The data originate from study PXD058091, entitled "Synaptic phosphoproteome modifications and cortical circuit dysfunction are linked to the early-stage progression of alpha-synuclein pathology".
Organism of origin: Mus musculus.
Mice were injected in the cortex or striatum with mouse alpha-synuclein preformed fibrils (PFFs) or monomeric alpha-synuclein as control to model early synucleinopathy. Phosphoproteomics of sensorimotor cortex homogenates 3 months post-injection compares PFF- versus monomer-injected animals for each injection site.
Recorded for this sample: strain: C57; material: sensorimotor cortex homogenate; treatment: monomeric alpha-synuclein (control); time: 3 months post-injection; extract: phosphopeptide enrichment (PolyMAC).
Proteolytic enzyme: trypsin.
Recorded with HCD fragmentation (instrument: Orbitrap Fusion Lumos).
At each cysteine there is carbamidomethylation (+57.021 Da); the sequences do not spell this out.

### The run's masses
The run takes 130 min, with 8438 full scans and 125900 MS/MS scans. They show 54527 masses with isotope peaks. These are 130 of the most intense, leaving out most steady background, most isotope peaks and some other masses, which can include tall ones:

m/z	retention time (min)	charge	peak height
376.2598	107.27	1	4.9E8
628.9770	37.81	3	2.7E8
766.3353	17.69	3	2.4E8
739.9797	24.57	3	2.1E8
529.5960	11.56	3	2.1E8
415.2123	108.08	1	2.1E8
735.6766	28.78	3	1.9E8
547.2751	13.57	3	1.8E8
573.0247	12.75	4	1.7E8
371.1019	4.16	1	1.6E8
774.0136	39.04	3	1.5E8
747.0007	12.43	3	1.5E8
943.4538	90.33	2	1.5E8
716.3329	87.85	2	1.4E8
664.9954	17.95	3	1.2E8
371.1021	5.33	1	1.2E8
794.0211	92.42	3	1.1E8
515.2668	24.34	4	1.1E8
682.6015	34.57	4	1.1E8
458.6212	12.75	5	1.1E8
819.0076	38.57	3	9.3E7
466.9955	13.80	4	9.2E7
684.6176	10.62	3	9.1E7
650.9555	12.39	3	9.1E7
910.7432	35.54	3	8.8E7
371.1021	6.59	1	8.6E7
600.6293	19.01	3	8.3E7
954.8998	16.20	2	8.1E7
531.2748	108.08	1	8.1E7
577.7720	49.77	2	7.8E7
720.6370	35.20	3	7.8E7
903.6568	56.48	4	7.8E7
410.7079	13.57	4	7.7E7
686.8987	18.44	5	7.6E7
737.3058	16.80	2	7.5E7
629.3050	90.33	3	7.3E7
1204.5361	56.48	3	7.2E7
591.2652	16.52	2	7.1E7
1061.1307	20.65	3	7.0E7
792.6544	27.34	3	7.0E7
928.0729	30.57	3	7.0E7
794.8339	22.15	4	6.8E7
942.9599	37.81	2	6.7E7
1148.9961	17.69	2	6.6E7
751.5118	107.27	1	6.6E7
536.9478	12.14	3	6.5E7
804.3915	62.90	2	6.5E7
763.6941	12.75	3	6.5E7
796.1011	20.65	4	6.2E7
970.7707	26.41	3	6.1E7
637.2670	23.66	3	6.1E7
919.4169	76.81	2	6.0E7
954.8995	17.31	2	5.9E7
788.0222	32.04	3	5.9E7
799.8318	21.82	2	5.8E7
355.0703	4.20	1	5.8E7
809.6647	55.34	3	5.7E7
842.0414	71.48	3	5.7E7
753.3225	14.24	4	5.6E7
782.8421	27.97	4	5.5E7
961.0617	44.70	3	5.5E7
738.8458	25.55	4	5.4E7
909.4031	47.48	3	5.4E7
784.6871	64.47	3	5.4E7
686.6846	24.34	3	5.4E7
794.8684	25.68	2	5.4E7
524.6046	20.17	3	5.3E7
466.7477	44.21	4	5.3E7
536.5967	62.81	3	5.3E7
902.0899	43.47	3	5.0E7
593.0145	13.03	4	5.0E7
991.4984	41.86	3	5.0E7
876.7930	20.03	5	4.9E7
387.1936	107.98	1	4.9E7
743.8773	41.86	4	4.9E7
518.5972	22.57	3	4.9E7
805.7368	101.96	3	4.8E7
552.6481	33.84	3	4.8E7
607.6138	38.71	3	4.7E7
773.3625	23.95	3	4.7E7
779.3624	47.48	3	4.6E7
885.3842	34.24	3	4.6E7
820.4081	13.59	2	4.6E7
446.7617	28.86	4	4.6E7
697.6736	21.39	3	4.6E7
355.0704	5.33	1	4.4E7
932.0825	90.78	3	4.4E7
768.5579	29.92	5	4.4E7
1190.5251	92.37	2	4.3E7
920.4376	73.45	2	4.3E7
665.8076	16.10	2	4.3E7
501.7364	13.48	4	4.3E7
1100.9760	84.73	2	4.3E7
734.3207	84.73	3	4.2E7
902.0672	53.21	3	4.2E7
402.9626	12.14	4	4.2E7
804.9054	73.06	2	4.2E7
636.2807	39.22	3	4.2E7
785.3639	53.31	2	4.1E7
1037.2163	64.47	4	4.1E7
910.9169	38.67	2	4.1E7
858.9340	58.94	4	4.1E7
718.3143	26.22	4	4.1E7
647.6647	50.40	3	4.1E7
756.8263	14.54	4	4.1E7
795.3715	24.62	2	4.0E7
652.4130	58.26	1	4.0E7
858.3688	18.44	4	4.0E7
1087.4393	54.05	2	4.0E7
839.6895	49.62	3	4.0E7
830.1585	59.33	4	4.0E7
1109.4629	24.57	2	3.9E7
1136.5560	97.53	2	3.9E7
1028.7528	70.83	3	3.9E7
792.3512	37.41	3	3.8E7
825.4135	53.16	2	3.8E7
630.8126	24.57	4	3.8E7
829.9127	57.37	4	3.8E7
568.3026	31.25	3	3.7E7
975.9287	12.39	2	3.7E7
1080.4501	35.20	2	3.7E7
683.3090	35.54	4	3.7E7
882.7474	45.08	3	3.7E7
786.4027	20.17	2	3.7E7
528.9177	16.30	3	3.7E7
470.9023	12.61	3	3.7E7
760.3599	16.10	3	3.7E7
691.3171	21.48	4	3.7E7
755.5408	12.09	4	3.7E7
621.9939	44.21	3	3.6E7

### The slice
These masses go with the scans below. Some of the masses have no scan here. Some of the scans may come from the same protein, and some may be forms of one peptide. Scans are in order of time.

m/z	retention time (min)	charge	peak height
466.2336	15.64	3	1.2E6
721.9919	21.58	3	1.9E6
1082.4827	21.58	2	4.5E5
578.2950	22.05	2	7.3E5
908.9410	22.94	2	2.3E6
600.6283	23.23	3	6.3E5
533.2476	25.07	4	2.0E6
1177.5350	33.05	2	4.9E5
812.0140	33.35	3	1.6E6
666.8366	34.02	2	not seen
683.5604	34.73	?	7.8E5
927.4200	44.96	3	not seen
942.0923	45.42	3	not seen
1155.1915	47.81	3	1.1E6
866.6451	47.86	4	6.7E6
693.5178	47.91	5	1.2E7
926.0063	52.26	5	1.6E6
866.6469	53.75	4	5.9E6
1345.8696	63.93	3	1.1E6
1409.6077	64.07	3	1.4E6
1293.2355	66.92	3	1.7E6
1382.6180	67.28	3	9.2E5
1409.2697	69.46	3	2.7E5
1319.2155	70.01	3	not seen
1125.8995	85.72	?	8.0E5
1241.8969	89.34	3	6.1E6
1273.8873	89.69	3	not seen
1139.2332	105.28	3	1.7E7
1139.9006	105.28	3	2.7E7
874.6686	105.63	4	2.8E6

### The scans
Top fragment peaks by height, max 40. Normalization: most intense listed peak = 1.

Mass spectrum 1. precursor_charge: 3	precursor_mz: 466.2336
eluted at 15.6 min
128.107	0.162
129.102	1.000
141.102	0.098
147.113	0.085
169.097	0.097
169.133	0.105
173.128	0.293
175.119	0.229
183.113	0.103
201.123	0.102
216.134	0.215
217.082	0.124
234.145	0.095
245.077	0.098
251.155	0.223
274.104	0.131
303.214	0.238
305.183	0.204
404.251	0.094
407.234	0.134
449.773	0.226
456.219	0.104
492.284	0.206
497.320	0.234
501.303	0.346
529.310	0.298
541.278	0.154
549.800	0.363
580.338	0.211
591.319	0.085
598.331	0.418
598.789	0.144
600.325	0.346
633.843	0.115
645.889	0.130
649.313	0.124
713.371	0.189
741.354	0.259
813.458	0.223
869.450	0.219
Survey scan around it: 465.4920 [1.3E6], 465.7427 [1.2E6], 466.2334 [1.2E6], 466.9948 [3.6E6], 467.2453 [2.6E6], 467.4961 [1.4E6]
Candidate: VTDGISKS[+79.9663]PEKR (confidence 0.98)
Annotation:
a2: 173.128
y1: 175.119
b2-H2O: 183.113
b2: 201.123
int. SK: 216.134
int. TD: 217.082
int. TDG: 274.104
y2: 303.214
y7-H3PO4++: 407.234
y7++: 456.219
y9-H3PO4++: 492.284
y4: 529.310
y9++: 541.278
y10-H3PO4++: 549.800
y5-H3PO4: 598.331
y10++: 598.789
y11-H3PO4++: 600.325
y11++: 649.313
y7-H3PO4: 813.458

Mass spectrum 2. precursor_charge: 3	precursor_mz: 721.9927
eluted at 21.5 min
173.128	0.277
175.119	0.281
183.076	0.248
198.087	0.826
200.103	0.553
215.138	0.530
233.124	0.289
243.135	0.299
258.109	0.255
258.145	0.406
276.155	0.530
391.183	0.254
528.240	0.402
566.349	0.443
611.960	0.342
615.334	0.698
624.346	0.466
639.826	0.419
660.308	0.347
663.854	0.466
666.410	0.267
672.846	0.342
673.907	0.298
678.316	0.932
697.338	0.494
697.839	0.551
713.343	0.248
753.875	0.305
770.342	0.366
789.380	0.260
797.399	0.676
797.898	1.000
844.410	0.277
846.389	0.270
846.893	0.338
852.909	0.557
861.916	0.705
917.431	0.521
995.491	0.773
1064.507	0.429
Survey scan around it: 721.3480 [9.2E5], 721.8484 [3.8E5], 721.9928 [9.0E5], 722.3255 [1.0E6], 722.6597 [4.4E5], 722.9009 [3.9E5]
Candidate: GSAQESLDTIS[+79.9663]PKNQHDEK (confidence 0.95)
Annotation:
b3-H2O: 198.087
y2-H2O: 258.145
y2: 276.155
y3: 391.183
y4: 528.240
y11-H3PO4++: 639.826
y12-H3PO4++: 697.338
y12-H3PO4++ isotope: 697.839
y13-H3PO4++: 753.875
y6: 770.342
y14-H3PO4++: 797.399
y14-H3PO4++ isotope: 797.898
y14++: 846.389
y14++ isotope: 846.893
y15-H3PO4++: 861.916
y8: 995.491
y9-H3PO4: 1064.507

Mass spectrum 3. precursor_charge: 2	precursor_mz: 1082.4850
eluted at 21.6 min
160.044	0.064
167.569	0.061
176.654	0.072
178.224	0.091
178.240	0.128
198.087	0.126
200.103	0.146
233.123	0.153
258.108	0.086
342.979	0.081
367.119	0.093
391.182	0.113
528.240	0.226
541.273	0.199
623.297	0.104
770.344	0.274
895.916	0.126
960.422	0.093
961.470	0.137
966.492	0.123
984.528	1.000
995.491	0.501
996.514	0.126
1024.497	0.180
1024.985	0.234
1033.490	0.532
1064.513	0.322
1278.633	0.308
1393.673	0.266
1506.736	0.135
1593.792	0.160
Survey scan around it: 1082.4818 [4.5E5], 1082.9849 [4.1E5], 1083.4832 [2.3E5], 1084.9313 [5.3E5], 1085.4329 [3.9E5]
Same neutral mass as scan 2, at another charge and at about the same time. Recurring here: scan 2's y3, y4, y6 and y8.
Candidate: GSAQESLDTIS[+79.9663]PKNQHDEK (confidence 0.98)
Annotation:
b3-H2O: 198.087
int. AQ: 200.103
int. QE: 258.108
y3: 391.182
y4: 528.240
y6: 770.344
b17-H3PO4++: 895.916
b18-H3PO4++: 960.422
y17-H3PO4++: 961.470
y8: 995.491
prec-H3PO4++: 1033.490
y9-H3PO4: 1064.513
y11-H3PO4: 1278.633
y12-H3PO4: 1393.673
y13-H3PO4: 1506.736
y14-H3PO4: 1593.792

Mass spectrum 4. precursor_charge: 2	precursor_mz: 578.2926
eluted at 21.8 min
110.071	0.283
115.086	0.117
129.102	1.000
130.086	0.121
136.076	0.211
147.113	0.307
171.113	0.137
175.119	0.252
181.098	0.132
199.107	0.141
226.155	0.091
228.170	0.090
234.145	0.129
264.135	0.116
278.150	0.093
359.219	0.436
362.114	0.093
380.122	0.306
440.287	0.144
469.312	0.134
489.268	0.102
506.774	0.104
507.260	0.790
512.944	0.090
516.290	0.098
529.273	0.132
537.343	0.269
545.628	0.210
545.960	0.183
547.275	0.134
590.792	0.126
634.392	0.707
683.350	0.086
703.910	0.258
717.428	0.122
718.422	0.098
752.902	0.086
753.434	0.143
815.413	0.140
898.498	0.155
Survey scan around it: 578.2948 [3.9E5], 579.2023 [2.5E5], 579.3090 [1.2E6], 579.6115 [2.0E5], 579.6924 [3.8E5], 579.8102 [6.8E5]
Candidate: AAPTT[+79.9663]PPPPVK (confidence 0.90)
Annotation:
a2: 115.086
y1-H2O: 129.102
y1-NH3: 130.086
y1: 147.113
y2-H2O: 228.170
y7-H3PO4++: 359.219
int. PTT[+79.9663]-H2O: 362.114
int. PTT[+79.9663]: 380.122
y4: 440.287
y9++: 507.260
y5: 537.343
y6: 634.392
y7-H3PO4: 717.428
y7: 815.413

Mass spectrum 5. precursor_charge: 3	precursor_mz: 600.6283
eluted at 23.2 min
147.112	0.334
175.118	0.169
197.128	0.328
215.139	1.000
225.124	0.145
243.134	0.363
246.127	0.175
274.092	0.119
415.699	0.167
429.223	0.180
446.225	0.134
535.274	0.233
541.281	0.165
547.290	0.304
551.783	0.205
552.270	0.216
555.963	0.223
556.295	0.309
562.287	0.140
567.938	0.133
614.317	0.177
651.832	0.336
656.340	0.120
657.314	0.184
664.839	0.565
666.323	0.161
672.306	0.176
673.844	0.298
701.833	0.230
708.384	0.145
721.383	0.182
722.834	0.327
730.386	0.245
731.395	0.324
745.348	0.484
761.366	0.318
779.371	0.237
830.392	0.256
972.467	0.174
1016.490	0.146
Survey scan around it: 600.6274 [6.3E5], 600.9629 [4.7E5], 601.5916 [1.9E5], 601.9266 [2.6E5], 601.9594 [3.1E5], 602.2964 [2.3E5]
Candidate: ELITTKDTS[+79.9663]PEKTEK (confidence 0.70); alternatively ELITTKDT[+79.9663]SPEKTEK (confidence 0.15); alternatively ELITT[+79.9663]KDTSPEKTEK (confidence 0.05)
Localization is not certain.
Annotation (best match):
y1: 147.112
a2: 215.139
b2-H2O: 225.124
b2: 243.134
int. TTKD: 446.225
y11++: 672.306
y12-H3PO4++: 673.844
y12++: 722.834
y13-H3PO4++: 730.386
y6: 731.395
y13++: 779.371
y9-H3PO4: 1016.490

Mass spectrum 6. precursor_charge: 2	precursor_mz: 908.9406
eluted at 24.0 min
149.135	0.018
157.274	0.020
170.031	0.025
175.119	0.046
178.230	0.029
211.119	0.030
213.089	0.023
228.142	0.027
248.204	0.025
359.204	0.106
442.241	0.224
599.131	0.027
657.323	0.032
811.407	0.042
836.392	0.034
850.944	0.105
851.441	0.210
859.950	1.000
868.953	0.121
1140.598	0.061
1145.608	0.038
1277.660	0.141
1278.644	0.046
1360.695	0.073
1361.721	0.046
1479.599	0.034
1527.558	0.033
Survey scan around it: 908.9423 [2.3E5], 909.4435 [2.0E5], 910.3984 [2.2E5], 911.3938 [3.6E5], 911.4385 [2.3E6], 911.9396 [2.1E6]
Candidate: ARVDHGAEIITQS[+79.9663]PSR (confidence 0.75); alternatively ARVDHGAEIIT[+79.9663]QSPSR (confidence 0.15)
Localization is not certain.
Annotation (best match):
y1: 175.119
b2-NH3: 211.119
b2: 228.142
y3: 359.204
b4: 442.241
y6-H3PO4: 657.323
b8: 836.392
prec-H3PO4++: 859.950
y11-H3PO4: 1140.598
b11-H2O: 1145.608
y12-H3PO4: 1277.660
b13-H3PO4: 1360.695

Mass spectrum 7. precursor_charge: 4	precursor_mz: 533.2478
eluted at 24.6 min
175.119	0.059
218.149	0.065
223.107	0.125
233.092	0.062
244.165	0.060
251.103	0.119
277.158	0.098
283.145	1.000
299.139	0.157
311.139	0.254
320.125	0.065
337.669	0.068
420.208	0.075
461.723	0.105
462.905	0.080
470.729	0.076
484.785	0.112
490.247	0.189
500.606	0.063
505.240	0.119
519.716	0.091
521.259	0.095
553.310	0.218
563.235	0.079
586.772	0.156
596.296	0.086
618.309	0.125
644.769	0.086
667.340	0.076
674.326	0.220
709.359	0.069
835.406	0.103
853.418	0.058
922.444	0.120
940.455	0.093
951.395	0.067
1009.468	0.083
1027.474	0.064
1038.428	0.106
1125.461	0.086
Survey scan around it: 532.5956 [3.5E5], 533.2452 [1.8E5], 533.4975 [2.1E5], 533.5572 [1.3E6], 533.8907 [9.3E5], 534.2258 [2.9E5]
Candidate: VKDEFTAEKEAS[+79.9663]PPTSADK (confidence 0.55); alternatively VKDEFT[+79.9663]AEKEASPPTSADK (confidence 0.05); alternatively something unlisted (confidence 0.40)
Localization is not certain.
Annotation (best match):
y4: 420.208
y5: 521.259
y6: 618.309

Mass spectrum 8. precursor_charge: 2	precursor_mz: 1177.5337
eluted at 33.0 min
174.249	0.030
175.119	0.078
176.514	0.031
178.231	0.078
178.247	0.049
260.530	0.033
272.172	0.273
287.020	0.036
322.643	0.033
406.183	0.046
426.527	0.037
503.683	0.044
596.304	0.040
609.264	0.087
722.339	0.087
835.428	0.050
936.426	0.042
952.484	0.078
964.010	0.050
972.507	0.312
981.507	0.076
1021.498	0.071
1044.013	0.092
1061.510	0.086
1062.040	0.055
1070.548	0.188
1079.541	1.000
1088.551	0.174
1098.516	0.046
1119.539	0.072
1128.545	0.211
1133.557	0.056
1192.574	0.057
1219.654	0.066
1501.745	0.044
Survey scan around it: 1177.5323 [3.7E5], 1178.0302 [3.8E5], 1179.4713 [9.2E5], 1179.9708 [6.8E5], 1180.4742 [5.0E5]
Candidate: VDHGAEIITQS[+79.9663]PSRSSVAS[+79.9663]PR (confidence 0.40); alternatively VDHGAEIITQSPS[+79.9663]RSSVAS[+79.9663]PR (confidence 0.05); alternatively VDHGAEIITQSPSRS[+79.9663]SVAS[+79.9663]PR (confidence 0.05); alternatively VDHGAEIITQSPSRSS[+79.9663]VAS[+79.9663]PR (confidence 0.05); alternatively something unlisted (confidence 0.45)
Localization is not certain.
Annotation (best match):
y1: 175.119
y2: 272.172
b6: 609.264
b8: 835.428
y19-H3PO4++: 1021.498
prec-H3PO4++: 1128.545
b11-H3PO4: 1133.557

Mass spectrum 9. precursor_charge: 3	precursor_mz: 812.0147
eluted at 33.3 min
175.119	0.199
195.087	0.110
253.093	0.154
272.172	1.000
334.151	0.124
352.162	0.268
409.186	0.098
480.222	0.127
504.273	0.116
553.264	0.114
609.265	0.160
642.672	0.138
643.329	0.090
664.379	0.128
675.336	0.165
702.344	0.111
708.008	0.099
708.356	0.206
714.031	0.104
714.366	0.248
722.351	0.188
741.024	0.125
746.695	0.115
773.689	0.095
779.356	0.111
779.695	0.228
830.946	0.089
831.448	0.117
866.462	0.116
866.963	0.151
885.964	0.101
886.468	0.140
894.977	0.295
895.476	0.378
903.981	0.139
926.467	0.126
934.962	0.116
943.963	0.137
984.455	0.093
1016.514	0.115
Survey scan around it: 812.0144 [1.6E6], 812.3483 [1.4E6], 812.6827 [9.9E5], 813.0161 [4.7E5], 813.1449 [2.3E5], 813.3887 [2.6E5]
Candidate: VDHGAEIITQS[+79.9663]PS[+79.9663]RSSVAS[+79.9663]PR (confidence 0.25); alternatively VDHGAEIITQS[+79.9663]PSRSS[+79.9663]VAS[+79.9663]PR (confidence 0.25); alternatively VDHGAEIITQS[+79.9663]PSRS[+79.9663]SVAS[+79.9663]PR (confidence 0.25); alternatively something unlisted (confidence 0.25)
Localization is not certain.
Annotation (best match):
y1: 175.119
y2: 272.172
b3-H2O: 334.151
b3: 352.162
b4: 409.186
b5: 480.222
y10-H3PO4++: 553.264
b6: 609.265
b7: 722.351
prec-H3PO4+++: 779.356
prec-H3PO4+++ isotope: 779.695

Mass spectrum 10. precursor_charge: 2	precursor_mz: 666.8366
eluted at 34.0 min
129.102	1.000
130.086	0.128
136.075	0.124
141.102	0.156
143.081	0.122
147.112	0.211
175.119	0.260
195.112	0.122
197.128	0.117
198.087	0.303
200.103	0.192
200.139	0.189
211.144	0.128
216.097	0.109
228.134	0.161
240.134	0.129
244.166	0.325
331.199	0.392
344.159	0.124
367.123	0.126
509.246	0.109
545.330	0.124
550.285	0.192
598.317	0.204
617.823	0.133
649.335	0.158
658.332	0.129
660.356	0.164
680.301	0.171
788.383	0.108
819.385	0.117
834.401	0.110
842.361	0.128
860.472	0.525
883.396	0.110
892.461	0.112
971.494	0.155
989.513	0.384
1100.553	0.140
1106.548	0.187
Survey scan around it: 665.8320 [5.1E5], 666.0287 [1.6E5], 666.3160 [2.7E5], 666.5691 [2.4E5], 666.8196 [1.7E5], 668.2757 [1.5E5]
Candidate: GSAQESLDTISPK (confidence 0.99)
Annotation:
y1-H2O: 129.102
y1-NH3: 130.086
y1: 147.112
b3-H2O: 198.087
int. AQ: 200.103
b3: 216.097
y2: 244.166
y3: 331.199
b4: 344.159
y5: 545.330
y10-H2O++: 550.285
prec-NH3++: 658.332
y6: 660.356
y8: 860.472
y9-H2O: 971.494
y9: 989.513
y10-NH3: 1100.553

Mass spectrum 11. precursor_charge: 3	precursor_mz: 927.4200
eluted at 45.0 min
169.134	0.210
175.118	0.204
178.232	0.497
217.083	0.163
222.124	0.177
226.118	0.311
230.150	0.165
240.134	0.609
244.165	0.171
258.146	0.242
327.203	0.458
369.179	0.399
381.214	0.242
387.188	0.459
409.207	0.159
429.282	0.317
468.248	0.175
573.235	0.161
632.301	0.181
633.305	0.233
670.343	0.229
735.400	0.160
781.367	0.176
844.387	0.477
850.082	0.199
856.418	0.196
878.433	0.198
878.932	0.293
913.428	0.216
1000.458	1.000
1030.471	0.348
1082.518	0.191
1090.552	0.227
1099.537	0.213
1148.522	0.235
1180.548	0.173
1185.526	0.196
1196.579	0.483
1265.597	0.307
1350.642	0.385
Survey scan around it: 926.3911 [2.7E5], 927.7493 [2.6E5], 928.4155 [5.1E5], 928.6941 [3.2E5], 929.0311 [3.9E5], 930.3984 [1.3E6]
Candidate: EKEPTKPLES[+79.9663]PTS[+79.9663]PVSNETTSSFK (confidence 0.80); alternatively something unlisted (confidence 0.20)
Annotation:
a2: 230.150
b2-H2O: 240.134
b2: 258.146
int. PTK: 327.203
b3-H2O: 369.179
y3: 381.214
b3: 387.188
y4: 468.248
y12-H3PO4++: 633.305
y6: 670.343
y7-H2O: 781.367
y8: 913.428
y9: 1000.458
y10-NH3: 1082.518
y10: 1099.537
y11: 1196.579
y12-H3PO4: 1265.597

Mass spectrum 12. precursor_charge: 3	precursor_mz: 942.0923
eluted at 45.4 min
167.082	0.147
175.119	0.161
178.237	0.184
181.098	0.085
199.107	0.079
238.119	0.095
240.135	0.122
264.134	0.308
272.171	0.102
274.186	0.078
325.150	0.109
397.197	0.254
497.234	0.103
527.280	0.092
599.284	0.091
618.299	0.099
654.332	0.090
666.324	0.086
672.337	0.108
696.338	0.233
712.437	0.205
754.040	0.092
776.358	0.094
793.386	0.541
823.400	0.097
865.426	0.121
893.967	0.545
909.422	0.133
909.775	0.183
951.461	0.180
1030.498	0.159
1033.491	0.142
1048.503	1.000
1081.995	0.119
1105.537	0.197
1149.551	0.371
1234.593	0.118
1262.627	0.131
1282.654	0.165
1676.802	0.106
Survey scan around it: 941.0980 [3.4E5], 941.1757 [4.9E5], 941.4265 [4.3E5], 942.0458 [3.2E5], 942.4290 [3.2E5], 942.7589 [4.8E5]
Candidate: AGKSGTST[+79.9663]PTT[+79.9663]PGSTAITPGTPPSYSSR (confidence 0.20); alternatively AGKSGTS[+79.9663]TPTT[+79.9663]PGSTAITPGTPPSYSSR (confidence 0.10); alternatively AGKSGTST[+79.9663]PTTPGS[+79.9663]TAITPGTPPSYSSR (confidence 0.05); alternatively AGKS[+79.9663]GTSTPTT[+79.9663]PGSTAITPGTPPSYSSR (confidence 0.05); alternatively something unlisted (confidence 0.60)
Localization is not certain.
Annotation (best match):
y1: 175.119
int. PT-H2O: 181.098
int. PT: 199.107
b3-NH3: 240.135
y7++: 397.197
int. PGSTAI: 527.280
y5: 599.284
b8-H3PO4: 672.337
y6: 696.338
y7-NH3: 776.358
y7: 793.386
prec-H3PO4+++: 909.422
y9: 951.461
y10-H2O: 1030.498
y10: 1048.503
y11: 1149.551
y12: 1262.627

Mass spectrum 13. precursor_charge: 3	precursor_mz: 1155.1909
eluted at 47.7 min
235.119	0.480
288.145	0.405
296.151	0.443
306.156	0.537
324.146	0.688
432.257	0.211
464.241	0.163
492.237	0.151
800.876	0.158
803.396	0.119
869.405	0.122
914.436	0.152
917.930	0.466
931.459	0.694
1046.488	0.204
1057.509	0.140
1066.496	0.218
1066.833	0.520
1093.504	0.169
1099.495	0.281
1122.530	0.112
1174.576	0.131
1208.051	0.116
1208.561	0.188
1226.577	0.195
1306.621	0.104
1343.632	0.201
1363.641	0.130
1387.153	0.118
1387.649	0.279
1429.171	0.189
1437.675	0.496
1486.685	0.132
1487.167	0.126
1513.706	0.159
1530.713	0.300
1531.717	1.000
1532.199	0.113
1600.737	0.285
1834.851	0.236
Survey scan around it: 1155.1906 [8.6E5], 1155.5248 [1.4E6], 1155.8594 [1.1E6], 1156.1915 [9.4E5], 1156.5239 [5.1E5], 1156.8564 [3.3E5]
Candidate: APHWTSASLTEAAAHPHS[+79.9663]PEMKDQGGAGEGLSR (confidence 0.90)
Annotation:
int. PH: 235.119
b3-H2O: 288.145
int. HW-CO: 296.151
b3: 306.156
int. HW: 324.146
y4: 432.257
a4: 464.241
b4: 492.237
y16-H3PO4++: 800.876
y9: 803.396
y17-H3PO4++: 869.405
y10-NH3: 914.436
b18-H3PO4++: 917.930
y10: 931.459
y11: 1046.488
y21-H3PO4++: 1057.509
prec-H3PO4+++: 1122.530
y12: 1174.576
y24-H3PO4++: 1208.051
y24-H3PO4++ isotope: 1208.561
y27-H3PO4++: 1343.632
y28-H3PO4++: 1387.153
y28-H3PO4++ isotope: 1387.649
y29-H3PO4++: 1437.675
y29++: 1486.685
b15-H2O: 1513.706
y30-H3PO4++: 1530.713
b15: 1531.717
y16-H3PO4: 1600.737
b18-H3PO4: 1834.851

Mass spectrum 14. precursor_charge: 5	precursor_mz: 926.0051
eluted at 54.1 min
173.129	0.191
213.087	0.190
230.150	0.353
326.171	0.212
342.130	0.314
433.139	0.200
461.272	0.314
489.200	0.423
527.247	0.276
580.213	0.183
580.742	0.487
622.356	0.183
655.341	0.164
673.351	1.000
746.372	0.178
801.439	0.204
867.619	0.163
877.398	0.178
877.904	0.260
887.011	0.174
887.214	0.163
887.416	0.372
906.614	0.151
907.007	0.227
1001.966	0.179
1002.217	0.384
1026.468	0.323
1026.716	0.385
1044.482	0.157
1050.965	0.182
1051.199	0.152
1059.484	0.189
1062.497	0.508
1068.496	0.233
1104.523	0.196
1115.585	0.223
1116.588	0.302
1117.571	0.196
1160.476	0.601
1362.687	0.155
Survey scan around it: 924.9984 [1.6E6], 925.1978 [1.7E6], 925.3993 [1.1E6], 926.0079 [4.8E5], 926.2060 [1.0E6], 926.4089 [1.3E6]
Candidate: unknown

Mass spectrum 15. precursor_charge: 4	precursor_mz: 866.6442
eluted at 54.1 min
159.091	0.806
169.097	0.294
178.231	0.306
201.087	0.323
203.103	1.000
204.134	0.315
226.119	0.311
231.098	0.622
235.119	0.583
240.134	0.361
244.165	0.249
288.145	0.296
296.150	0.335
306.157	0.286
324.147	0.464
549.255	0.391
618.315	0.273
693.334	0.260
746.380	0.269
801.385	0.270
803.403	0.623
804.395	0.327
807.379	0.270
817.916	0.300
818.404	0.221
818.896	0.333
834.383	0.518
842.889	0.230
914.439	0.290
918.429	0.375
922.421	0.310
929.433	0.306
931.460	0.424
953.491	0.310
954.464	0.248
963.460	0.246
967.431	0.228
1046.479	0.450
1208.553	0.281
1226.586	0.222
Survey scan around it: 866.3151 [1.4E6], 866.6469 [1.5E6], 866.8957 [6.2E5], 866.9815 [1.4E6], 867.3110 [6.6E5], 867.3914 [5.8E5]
Candidate: APHWTS[+79.9663]ASLTEAAAHPHSPEMKDQGGAGEGLSR (confidence 0.20); alternatively APHWTSASLTEAAAHPHS[+79.9663]PEMKDQGGAGEGLSR (confidence 0.20); alternatively APHWTSAS[+79.9663]LTEAAAHPHSPEMKDQGGAGEGLSR (confidence 0.15); alternatively something unlisted (confidence 0.45)
Localization is not certain.
Annotation (best match):
W immonium: 159.091
b2: 169.097
b3-H2O: 288.145
b3: 306.157
y6: 618.315
y8: 746.380
y9: 803.403
y10-NH3: 914.439
y18-NH3++: 918.429
y10: 931.460
y11: 1046.479
y24-NH3++: 1208.553

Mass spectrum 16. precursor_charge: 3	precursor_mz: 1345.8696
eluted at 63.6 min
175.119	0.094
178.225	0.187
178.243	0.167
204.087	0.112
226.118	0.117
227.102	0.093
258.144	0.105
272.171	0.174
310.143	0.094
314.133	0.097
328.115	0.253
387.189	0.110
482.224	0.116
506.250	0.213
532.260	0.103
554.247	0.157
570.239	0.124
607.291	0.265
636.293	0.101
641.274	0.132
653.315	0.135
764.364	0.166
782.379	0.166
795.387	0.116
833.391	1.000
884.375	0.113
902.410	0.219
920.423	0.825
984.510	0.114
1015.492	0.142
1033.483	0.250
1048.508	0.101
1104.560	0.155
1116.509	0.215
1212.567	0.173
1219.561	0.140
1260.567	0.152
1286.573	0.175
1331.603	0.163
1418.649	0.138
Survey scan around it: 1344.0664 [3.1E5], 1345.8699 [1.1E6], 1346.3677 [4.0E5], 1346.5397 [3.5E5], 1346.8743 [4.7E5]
Candidate: APSPEPPT[+79.9663]EEVAAETNS[+79.9663]T[+79.9663]PDDLEAQDALSPETTEEK (confidence 0.35); alternatively APSPEPPT[+79.9663]EEVAAET[+79.9663]NST[+79.9663]PDDLEAQDALSPETTEEK (confidence 0.15); alternatively APSPEPPTEEVAAET[+79.9663]NS[+79.9663]T[+79.9663]PDDLEAQDALSPETTEEK (confidence 0.15); alternatively APS[+79.9663]PEPPTEEVAAETNS[+79.9663]T[+79.9663]PDDLEAQDALSPETTEEK (confidence 0.05); alternatively something unlisted (confidence 0.30)
Localization is not certain.
Annotation (best match):
int. PE: 227.102
y2-H2O: 258.144
int. SPE: 314.133
int. PDD: 328.115
y3-H2O: 387.189
b5: 482.224
y4: 506.250
int. PDDLE: 570.239
y5: 607.291
int. PDDLEA: 641.274
y7: 833.391
y8-H2O: 902.410
y8: 920.423
y9-H2O: 1015.492
y10: 1104.560
b11-H3PO4: 1116.509
y11: 1219.561
y13: 1418.649

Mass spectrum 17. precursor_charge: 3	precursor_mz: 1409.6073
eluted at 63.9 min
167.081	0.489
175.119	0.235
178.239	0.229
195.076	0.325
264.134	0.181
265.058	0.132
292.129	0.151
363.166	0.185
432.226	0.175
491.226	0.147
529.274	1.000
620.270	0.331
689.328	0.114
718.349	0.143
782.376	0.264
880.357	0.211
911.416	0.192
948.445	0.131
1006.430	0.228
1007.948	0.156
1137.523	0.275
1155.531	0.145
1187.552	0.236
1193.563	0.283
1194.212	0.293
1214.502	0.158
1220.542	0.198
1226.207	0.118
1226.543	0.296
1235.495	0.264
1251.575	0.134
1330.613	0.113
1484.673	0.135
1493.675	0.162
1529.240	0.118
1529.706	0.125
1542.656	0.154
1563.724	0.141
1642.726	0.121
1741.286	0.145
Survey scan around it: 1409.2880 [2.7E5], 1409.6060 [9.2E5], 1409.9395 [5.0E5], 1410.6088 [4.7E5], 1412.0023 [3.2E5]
Candidate: ASQPS[+79.9663]PPAQEAGYSTLAQSYTPDHPSELPEEPSS[+79.9663]PQER via the M+1 peak (confidence 0.30); alternatively ASQPS[+79.9663]PPAQEAGYSTLAQSYTPDHPSELPEEPS[+79.9663]SPQER via the M+1 peak (confidence 0.05); alternatively AS[+79.9663]QPSPPAQEAGYSTLAQSYTPDHPSELPEEPSS[+79.9663]PQER via the M+1 peak (confidence 0.05); alternatively ASQPSPPAQEAGYSTLAQSYT[+79.9663]PDHPSELPEEPSS[+79.9663]PQER via the M+1 peak (confidence 0.05); alternatively something unlisted (confidence 0.55)
Localization is not certain.
Annotation (best match):
y1: 175.119
int. AGY: 292.129
y3: 432.226
y4: 529.274
b8-H3PO4: 718.349
y7-H3PO4: 782.376
y7: 880.357
y8-H3PO4: 911.416
y10-H3PO4: 1137.523
y10: 1235.495
y14-H3PO4: 1563.724

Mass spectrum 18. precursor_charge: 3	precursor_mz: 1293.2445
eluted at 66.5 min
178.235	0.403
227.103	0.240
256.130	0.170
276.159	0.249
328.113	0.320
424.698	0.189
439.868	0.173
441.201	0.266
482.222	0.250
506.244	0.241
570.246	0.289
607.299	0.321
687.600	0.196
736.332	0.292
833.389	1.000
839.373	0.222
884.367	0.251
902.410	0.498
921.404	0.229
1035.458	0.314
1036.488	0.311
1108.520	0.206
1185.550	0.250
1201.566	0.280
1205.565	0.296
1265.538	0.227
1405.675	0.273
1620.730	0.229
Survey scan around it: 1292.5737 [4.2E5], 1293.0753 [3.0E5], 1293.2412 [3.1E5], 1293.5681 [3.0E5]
Candidate: APSPEPPTEEVAAETNSTPDDLEAQDALS[+79.9663]PETTEEK via the M+2 peak (confidence 0.90)
Annotation:
int. PE: 227.103
b3: 256.130
y2: 276.159
int. PDD: 328.113
b5: 482.222
y4: 506.244
y5: 607.299
y6: 736.332
y7: 833.389
y8-H3PO4: 902.410
b10: 1035.458
y11-H3PO4: 1201.566
b12: 1205.565
b16: 1620.730

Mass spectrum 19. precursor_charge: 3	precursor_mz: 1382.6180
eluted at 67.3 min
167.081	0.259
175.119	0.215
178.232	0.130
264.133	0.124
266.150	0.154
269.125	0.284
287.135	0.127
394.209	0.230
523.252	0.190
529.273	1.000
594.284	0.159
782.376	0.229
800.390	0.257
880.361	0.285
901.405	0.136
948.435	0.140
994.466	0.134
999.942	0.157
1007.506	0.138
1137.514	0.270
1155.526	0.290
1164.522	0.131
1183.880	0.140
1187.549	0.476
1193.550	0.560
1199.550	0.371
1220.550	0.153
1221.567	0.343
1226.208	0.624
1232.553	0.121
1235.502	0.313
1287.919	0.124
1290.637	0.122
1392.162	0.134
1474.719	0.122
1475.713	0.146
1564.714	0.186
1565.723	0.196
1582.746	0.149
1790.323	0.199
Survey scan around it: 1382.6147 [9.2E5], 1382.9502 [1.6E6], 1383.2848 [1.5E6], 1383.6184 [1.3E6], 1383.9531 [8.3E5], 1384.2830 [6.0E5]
Candidate: ASQPSPPAQEAGYSTLAQSYTPDHPSELPEEPSS[+79.9663]PQER (confidence 0.35); alternatively ASQPSPPAQEAGYSTLAQSYTPDHPSELPEEPS[+79.9663]SPQER (confidence 0.10); alternatively something unlisted (confidence 0.55)
Localization is not certain.
Annotation (best match):
y1: 175.119
int. PPA: 266.150
b3-H2O: 269.125
b3: 287.135
int. PPAQ: 394.209
int. PPAQE: 523.252
y4: 529.273
y7-H3PO4: 782.376
y7: 880.361
y10-H3PO4: 1137.514
y10: 1235.502

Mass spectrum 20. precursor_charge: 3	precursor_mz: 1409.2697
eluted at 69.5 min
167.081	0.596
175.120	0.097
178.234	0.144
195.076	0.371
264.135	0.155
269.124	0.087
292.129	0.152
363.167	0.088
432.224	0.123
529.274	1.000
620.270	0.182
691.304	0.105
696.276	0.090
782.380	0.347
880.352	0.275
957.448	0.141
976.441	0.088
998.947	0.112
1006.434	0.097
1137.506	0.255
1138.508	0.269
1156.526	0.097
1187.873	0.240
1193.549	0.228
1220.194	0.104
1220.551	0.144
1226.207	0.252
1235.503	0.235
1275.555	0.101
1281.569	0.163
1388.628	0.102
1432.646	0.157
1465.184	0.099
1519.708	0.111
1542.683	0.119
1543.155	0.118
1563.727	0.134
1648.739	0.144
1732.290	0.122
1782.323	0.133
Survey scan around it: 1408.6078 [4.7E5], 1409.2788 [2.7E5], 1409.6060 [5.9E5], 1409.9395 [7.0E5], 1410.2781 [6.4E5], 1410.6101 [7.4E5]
Candidate: ASQPSPPAQEAGYSTLAQSYT[+79.9663]PDHPSELPEEPSS[+79.9663]PQER (confidence 0.25); alternatively ASQPS[+79.9663]PPAQEAGYSTLAQSYTPDHPSELPEEPSS[+79.9663]PQER (confidence 0.20); alternatively something unlisted (confidence 0.55)
Localization is not certain.
Annotation (best match):
y1: 175.120
b3-H2O: 269.124
int. AGY: 292.129
y3: 432.224
y4: 529.274
y5: 696.276
y7-H3PO4: 782.380
b10-NH3: 976.441
y10: 1235.503
y14-H3PO4: 1563.727

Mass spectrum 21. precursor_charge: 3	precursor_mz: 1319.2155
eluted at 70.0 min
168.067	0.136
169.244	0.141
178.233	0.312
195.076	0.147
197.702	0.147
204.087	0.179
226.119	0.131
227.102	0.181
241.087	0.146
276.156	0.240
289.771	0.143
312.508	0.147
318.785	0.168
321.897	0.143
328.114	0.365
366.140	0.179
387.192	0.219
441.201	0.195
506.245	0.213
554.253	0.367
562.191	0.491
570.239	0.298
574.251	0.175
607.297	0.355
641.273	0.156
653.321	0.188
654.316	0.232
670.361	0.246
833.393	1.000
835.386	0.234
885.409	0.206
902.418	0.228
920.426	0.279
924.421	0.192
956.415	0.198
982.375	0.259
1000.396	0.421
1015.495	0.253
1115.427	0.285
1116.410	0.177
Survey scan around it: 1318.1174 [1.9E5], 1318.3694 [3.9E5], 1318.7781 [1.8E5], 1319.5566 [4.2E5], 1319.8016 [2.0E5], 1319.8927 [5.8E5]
Candidate: APS[+79.9663]PEPPTEEVAAETNSTPDDLEAQDALS[+79.9663]PETTEEK (confidence 0.55); alternatively something unlisted (confidence 0.45)
Annotation:
int. PE: 227.102
y2: 276.156
int. PDD: 328.114
y3-H2O: 387.192
int. PDDL: 441.201
y4: 506.245
b5: 562.191
int. PDDLE: 570.239
y5: 607.297
y11-H2O++: 641.273
int. PPTEEV: 653.321
y7: 833.393
y8-H3PO4: 902.418
y8-H2O: 982.375
y8: 1000.396
y9-H3PO4: 1015.495
b10: 1115.427

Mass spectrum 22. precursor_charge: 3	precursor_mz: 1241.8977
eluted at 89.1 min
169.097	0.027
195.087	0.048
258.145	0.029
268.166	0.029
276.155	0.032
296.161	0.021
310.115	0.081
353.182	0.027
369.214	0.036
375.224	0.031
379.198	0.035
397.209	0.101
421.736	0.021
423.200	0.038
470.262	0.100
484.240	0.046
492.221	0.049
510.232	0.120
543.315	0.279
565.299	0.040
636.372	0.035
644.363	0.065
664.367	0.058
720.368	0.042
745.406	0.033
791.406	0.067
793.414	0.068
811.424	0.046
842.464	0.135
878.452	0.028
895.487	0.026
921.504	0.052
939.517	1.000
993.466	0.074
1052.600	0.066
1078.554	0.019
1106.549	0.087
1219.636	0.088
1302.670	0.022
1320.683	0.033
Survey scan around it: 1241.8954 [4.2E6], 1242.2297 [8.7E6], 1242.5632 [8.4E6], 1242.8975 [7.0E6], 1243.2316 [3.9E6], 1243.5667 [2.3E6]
Candidate: GHDLSPLASDILTNTSGS[+79.9663]MDEGDDYLPPTTPAVEK (confidence 0.35); alternatively GHDLSPLASDILTNTS[+79.9663]GSMDEGDDYLPPTTPAVEK (confidence 0.35); alternatively GHDLSPLASDILTNT[+79.9663]SGSMDEGDDYLPPTTPAVEK (confidence 0.20); alternatively GHDLSPLASDILTNTSGSMDEGDDY[+79.9663]LPPTTPAVEK (confidence 0.05)
Localization is not certain.
Annotation (best match):
int. PA: 169.097
b2: 195.087
y2-H2O: 258.145
int. PAV: 268.166
y2: 276.155
int. PPT: 296.161
b3: 310.115
int. SPLA: 369.214
y3: 375.224
int. PPTT: 397.209
y8++: 421.736
b4: 423.200
y9++: 470.262
int. PLASD: 484.240
b5-H2O: 492.221
b5: 510.232
y5: 543.315
int. PPTTPA: 565.299
y6: 644.363
b7: 720.368
y7: 745.406
b8: 791.406
y8: 842.464
y9-H2O: 921.504
y9: 939.517
b10: 993.466
y10: 1052.600
a11: 1078.554
b11: 1106.549
b12: 1219.636
b13-H2O: 1302.670
b13: 1320.683

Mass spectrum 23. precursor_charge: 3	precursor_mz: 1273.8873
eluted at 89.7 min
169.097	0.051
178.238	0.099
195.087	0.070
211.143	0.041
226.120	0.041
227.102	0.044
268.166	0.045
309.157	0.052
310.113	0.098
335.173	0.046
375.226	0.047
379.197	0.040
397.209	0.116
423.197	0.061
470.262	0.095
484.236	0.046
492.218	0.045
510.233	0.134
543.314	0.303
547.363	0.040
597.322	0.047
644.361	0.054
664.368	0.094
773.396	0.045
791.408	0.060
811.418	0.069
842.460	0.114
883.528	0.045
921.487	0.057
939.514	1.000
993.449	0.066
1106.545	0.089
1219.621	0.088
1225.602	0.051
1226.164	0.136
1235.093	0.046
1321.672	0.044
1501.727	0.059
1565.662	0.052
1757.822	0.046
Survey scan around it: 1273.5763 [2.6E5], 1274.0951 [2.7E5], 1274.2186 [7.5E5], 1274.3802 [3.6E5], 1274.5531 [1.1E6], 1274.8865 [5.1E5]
Candidate: GHDLSPLASDILTNTS[+79.9663]GS[+79.9663]M[+15.9949]DEGDDYLPPTTPAVEK (confidence 0.15); alternatively GHDLSPLASDILTNTS[+79.9663]GSM[+15.9949]DEGDDY[+79.9663]LPPTTPAVEK (confidence 0.10); alternatively GHDLSPLASDILTNTSGS[+79.9663]M[+15.9949]DEGDDY[+79.9663]LPPTTPAVEK (confidence 0.10); alternatively GHDLSPLASDILTNT[+79.9663]S[+79.9663]GSM[+15.9949]DEGDDYLPPTTPAVEK (confidence 0.10); alternatively something unlisted (confidence 0.55)
Localization is not certain.
Annotation (best match):
int. PA: 169.097
b2: 195.087
int. PL: 211.143
int. PAV: 268.166
b3: 310.113
y3: 375.226
int. PPTT: 397.209
b4: 423.197
y9++: 470.262
int. PLASD: 484.236
b5-H2O: 492.218
b5: 510.233
y5: 543.314
int. PLASDI: 597.322
y6: 644.361
b8-H2O: 773.396
b8: 791.408
y8: 842.460
y9-H2O: 921.487
y9: 939.514
b10: 993.449
b11: 1106.545
b12: 1219.621

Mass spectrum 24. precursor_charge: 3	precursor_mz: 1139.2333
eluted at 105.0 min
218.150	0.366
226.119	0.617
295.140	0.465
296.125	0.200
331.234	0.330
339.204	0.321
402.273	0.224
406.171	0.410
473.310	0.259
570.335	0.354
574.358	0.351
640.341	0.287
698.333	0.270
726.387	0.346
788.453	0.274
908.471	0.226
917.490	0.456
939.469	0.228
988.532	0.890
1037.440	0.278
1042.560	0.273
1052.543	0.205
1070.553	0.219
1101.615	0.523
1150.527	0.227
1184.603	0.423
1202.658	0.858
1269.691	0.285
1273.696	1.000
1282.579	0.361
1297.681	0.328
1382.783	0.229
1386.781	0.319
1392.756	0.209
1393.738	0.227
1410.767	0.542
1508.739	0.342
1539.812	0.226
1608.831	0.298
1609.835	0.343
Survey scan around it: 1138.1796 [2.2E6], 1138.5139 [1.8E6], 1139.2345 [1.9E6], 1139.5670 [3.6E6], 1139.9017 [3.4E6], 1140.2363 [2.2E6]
Candidate: RLSNVSS[+79.9663]SGSINLLES[+79.9663]PQLATLAEDVTAALAK (confidence 0.40); alternatively RLSNVSSS[+79.9663]GSINLLES[+79.9663]PQLATLAEDVTAALAK (confidence 0.35); alternatively RLSNVS[+79.9663]SSGSINLLES[+79.9663]PQLATLAEDVTAALAK (confidence 0.15); alternatively RLSNVSSSGS[+79.9663]INLLES[+79.9663]PQLATLAEDVTAALAK (confidence 0.05)
Localization is not certain.
Annotation (best match):
y2: 218.150
int. PQ: 226.119
y3: 331.234
int. PQL: 339.204
y4: 402.273
y5: 473.310
b5: 570.335
y6: 574.358
b6-NH3: 640.341
b13++: 698.333
b7-H3PO4: 726.387
y8: 788.453
y9: 917.490
y10: 988.532
b10-H2O: 1037.440
b11-H3PO4: 1070.553
y11: 1101.615
b11-H2O: 1150.527
b12-H3PO4: 1184.603
y12: 1202.658
y13: 1273.696
b12: 1282.579
b13-H3PO4: 1297.681
y14: 1386.781
b14-H3PO4: 1410.767
b14: 1508.739
b15-H3PO4: 1539.812

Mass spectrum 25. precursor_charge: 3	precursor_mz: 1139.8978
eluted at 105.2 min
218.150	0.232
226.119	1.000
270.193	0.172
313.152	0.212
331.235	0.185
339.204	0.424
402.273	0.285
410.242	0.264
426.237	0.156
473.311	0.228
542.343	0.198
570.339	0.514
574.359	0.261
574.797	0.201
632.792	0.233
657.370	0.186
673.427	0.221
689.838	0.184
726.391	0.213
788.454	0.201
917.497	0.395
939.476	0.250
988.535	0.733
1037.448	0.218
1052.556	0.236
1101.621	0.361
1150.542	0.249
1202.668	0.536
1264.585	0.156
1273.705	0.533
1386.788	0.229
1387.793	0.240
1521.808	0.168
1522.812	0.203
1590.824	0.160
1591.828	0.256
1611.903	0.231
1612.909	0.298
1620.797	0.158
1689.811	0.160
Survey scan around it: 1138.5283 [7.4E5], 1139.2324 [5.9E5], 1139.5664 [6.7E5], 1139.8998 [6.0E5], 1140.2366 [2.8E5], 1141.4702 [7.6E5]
Candidate: RLSNVSS[+79.9663]SGS[+79.9663]INLLESPQLATLAEDVTAALAK via the M+2 peak (confidence 0.35); alternatively RLSNVSSS[+79.9663]GS[+79.9663]INLLESPQLATLAEDVTAALAK via the M+2 peak (confidence 0.30); alternatively RLSNVSS[+79.9663]S[+79.9663]GSINLLESPQLATLAEDVTAALAK via the M+2 peak (confidence 0.30)
Localization is not certain.
Annotation (best match):
y2: 218.150
int. PQ: 226.119
b2: 270.193
int. SPQ: 313.152
y3: 331.235
int. PQL: 339.204
y4: 402.273
int. PQLA: 410.242
int. SPQL: 426.237
y5: 473.311
a5: 542.343
b5: 570.339
y6: 574.359
b12-H3PO4++: 632.792
b6: 657.370
y7: 673.427
b7-H3PO4: 726.391
y8: 788.454
y9: 917.497
y10: 988.535
b10-H3PO4: 1037.448
y11: 1101.621
y12: 1202.668
b12-H3PO4: 1264.585
y13: 1273.705
y14: 1386.788
y14 isotope: 1387.793
y16: 1611.903
y16 isotope: 1612.909

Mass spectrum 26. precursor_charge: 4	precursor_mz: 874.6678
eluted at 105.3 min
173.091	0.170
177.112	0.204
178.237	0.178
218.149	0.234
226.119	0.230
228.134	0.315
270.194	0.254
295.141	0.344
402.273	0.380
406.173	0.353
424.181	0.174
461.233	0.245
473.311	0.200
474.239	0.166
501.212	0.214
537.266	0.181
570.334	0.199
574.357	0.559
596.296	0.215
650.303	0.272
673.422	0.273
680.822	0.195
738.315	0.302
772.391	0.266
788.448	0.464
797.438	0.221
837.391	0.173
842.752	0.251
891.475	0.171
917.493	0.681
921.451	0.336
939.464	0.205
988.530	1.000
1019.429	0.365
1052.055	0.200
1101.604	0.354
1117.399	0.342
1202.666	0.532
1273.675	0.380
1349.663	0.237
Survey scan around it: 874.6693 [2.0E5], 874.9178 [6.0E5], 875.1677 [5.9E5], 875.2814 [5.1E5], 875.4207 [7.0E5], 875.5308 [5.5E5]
Candidate: RLSNVSS[+79.9663]S[+79.9663]GSINLLES[+79.9663]PQLATLAEDVTAALAK (confidence 0.15); alternatively RLSNVS[+79.9663]SS[+79.9663]GSINLLES[+79.9663]PQLATLAEDVTAALAK (confidence 0.15); alternatively RLSNVS[+79.9663]S[+79.9663]SGSINLLES[+79.9663]PQLATLAEDVTAALAK (confidence 0.10); alternatively RLSNVS[+79.9663]SSGS[+79.9663]INLLES[+79.9663]PQLATLAEDVTAALAK (confidence 0.05); alternatively something unlisted (confidence 0.55)
Localization is not certain.
Annotation (best match):
int. AT: 173.091
y2: 218.149
int. PQ: 226.119
int. IN: 228.134
b2: 270.194
y4: 402.273
y5: 473.311
b5: 570.334
y6: 574.357
y7: 673.422
b13++: 738.315
y8: 788.448
y16-H2O++: 797.438
y9: 917.493
y10: 988.530
y11: 1101.604
b10-H2O: 1117.399
y12: 1202.666
y13: 1273.675

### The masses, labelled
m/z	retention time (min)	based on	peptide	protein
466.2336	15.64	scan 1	VTDGISKS[+79.9663]PEKR	Map2
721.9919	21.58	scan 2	GSAQESLDTIS[+79.9663]PKNQHDEK	Map2
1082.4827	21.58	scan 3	GSAQESLDTIS[+79.9663]PKNQHDEK	Map2
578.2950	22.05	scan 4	AAPTT[+79.9663]PPPPVK	Nckipsd
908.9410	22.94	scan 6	ARVDHGAEIITQS[+79.9663]PSR (site uncertain)	Map2
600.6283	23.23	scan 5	ELITTKDTS[+79.9663]PEKTEK (site uncertain)	Map2
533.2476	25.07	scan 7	VKDEFTAEKEAS[+79.9663]PPTSADK (uncertain)	Map2, if the peptide is right
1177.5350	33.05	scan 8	VDHGAEIITQS[+79.9663]PSRSSVAS[+79.9663]PR (only a guess)	Map2, if the peptide is right
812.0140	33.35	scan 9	VDHGAEIITQS[+79.9663]PS[+79.9663]RSSVAS[+79.9663]PR (only a guess)	Map2, if the peptide is right
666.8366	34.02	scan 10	GSAQESLDTISPK	Map2
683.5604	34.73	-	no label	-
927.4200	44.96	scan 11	EKEPTKPLES[+79.9663]PTS[+79.9663]PVSNETTSSFK (uncertain)	Akap12, if the peptide is right
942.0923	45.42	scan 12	AGKSGTST[+79.9663]PTT[+79.9663]PGSTAITPGTPPSYSSR (only a guess)	Map2, if the peptide is right
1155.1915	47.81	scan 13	APHWTSASLTEAAAHPHS[+79.9663]PEMKDQGGAGEGLSR	Map2
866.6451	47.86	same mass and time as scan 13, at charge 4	APHWTSASLTEAAAHPHS[+79.9663]PEMKDQGGAGEGLSR	Map2
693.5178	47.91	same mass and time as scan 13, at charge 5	APHWTSASLTEAAAHPHS[+79.9663]PEMKDQGGAGEGLSR	Map2
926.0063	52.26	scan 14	no label	-
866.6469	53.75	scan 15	APHWTS[+79.9663]ASLTEAAAHPHSPEMKDQGGAGEGLSR (only a guess)	Map2, if the peptide is right
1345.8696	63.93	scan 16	APSPEPPT[+79.9663]EEVAAETNS[+79.9663]T[+79.9663]PDDLEAQDALSPETTEEK (only a guess)	Nckipsd, if the peptide is right
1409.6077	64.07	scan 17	ASQPS[+79.9663]PPAQEAGYSTLAQSYTPDHPSELPEEPSS[+79.9663]PQER via the M+1 peak (only a guess)	Map2, if the peptide is right
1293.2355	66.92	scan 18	APSPEPPTEEVAAETNSTPDDLEAQDALS[+79.9663]PETTEEK via the M+2 peak	Nckipsd
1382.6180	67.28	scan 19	ASQPSPPAQEAGYSTLAQSYTPDHPSELPEEPSS[+79.9663]PQER (only a guess)	Map2, if the peptide is right
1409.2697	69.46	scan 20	ASQPSPPAQEAGYSTLAQSYT[+79.9663]PDHPSELPEEPSS[+79.9663]PQER (only a guess)	Map2, if the peptide is right
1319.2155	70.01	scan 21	APS[+79.9663]PEPPTEEVAAETNSTPDDLEAQDALS[+79.9663]PETTEEK (uncertain)	Nckipsd, if the peptide is right
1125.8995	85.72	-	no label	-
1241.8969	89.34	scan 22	GHDLSPLASDILTNTSGS[+79.9663]MDEGDDYLPPTTPAVEK (site uncertain)	Map2
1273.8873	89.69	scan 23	GHDLSPLASDILTNTS[+79.9663]GS[+79.9663]M[+15.9949]DEGDDYLPPTTPAVEK (only a guess)	Map2, if the peptide is right
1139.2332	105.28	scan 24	RLSNVSS[+79.9663]SGSINLLES[+79.9663]PQLATLAEDVTAALAK (site uncertain)	Map2
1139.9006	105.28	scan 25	RLSNVSS[+79.9663]SGS[+79.9663]INLLESPQLATLAEDVTAALAK via the M+2 peak (site uncertain)	Map2
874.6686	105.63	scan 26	RLSNVSS[+79.9663]S[+79.9663]GSINLLES[+79.9663]PQLATLAEDVTAALAK (only a guess)	Map2, if the peptide is right

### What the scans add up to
- Scans 1, 2, 3, 5, 6, 10, 13, 22, 24 and 25: 8 peptides of Microtubule-associated protein 2 (Map2, P20357). These scans cover residues 11-43, 598-616, 722-756, 1005-1019, 1532-1543, 1771-1786 and 1794-1825 of its 1828 residues. Scans 7, 8, 9, 12, 15, 17, 19, 20, 23 and 26 may belong here too.
- Scans 4 and 18: 2 peptides of NCK-interacting protein with SH3 domain (Nckipsd, Q9ESJ4). These scans cover residues 170-180 and 258-293 of its 714 residues. Scans 16 and 21 may belong here too.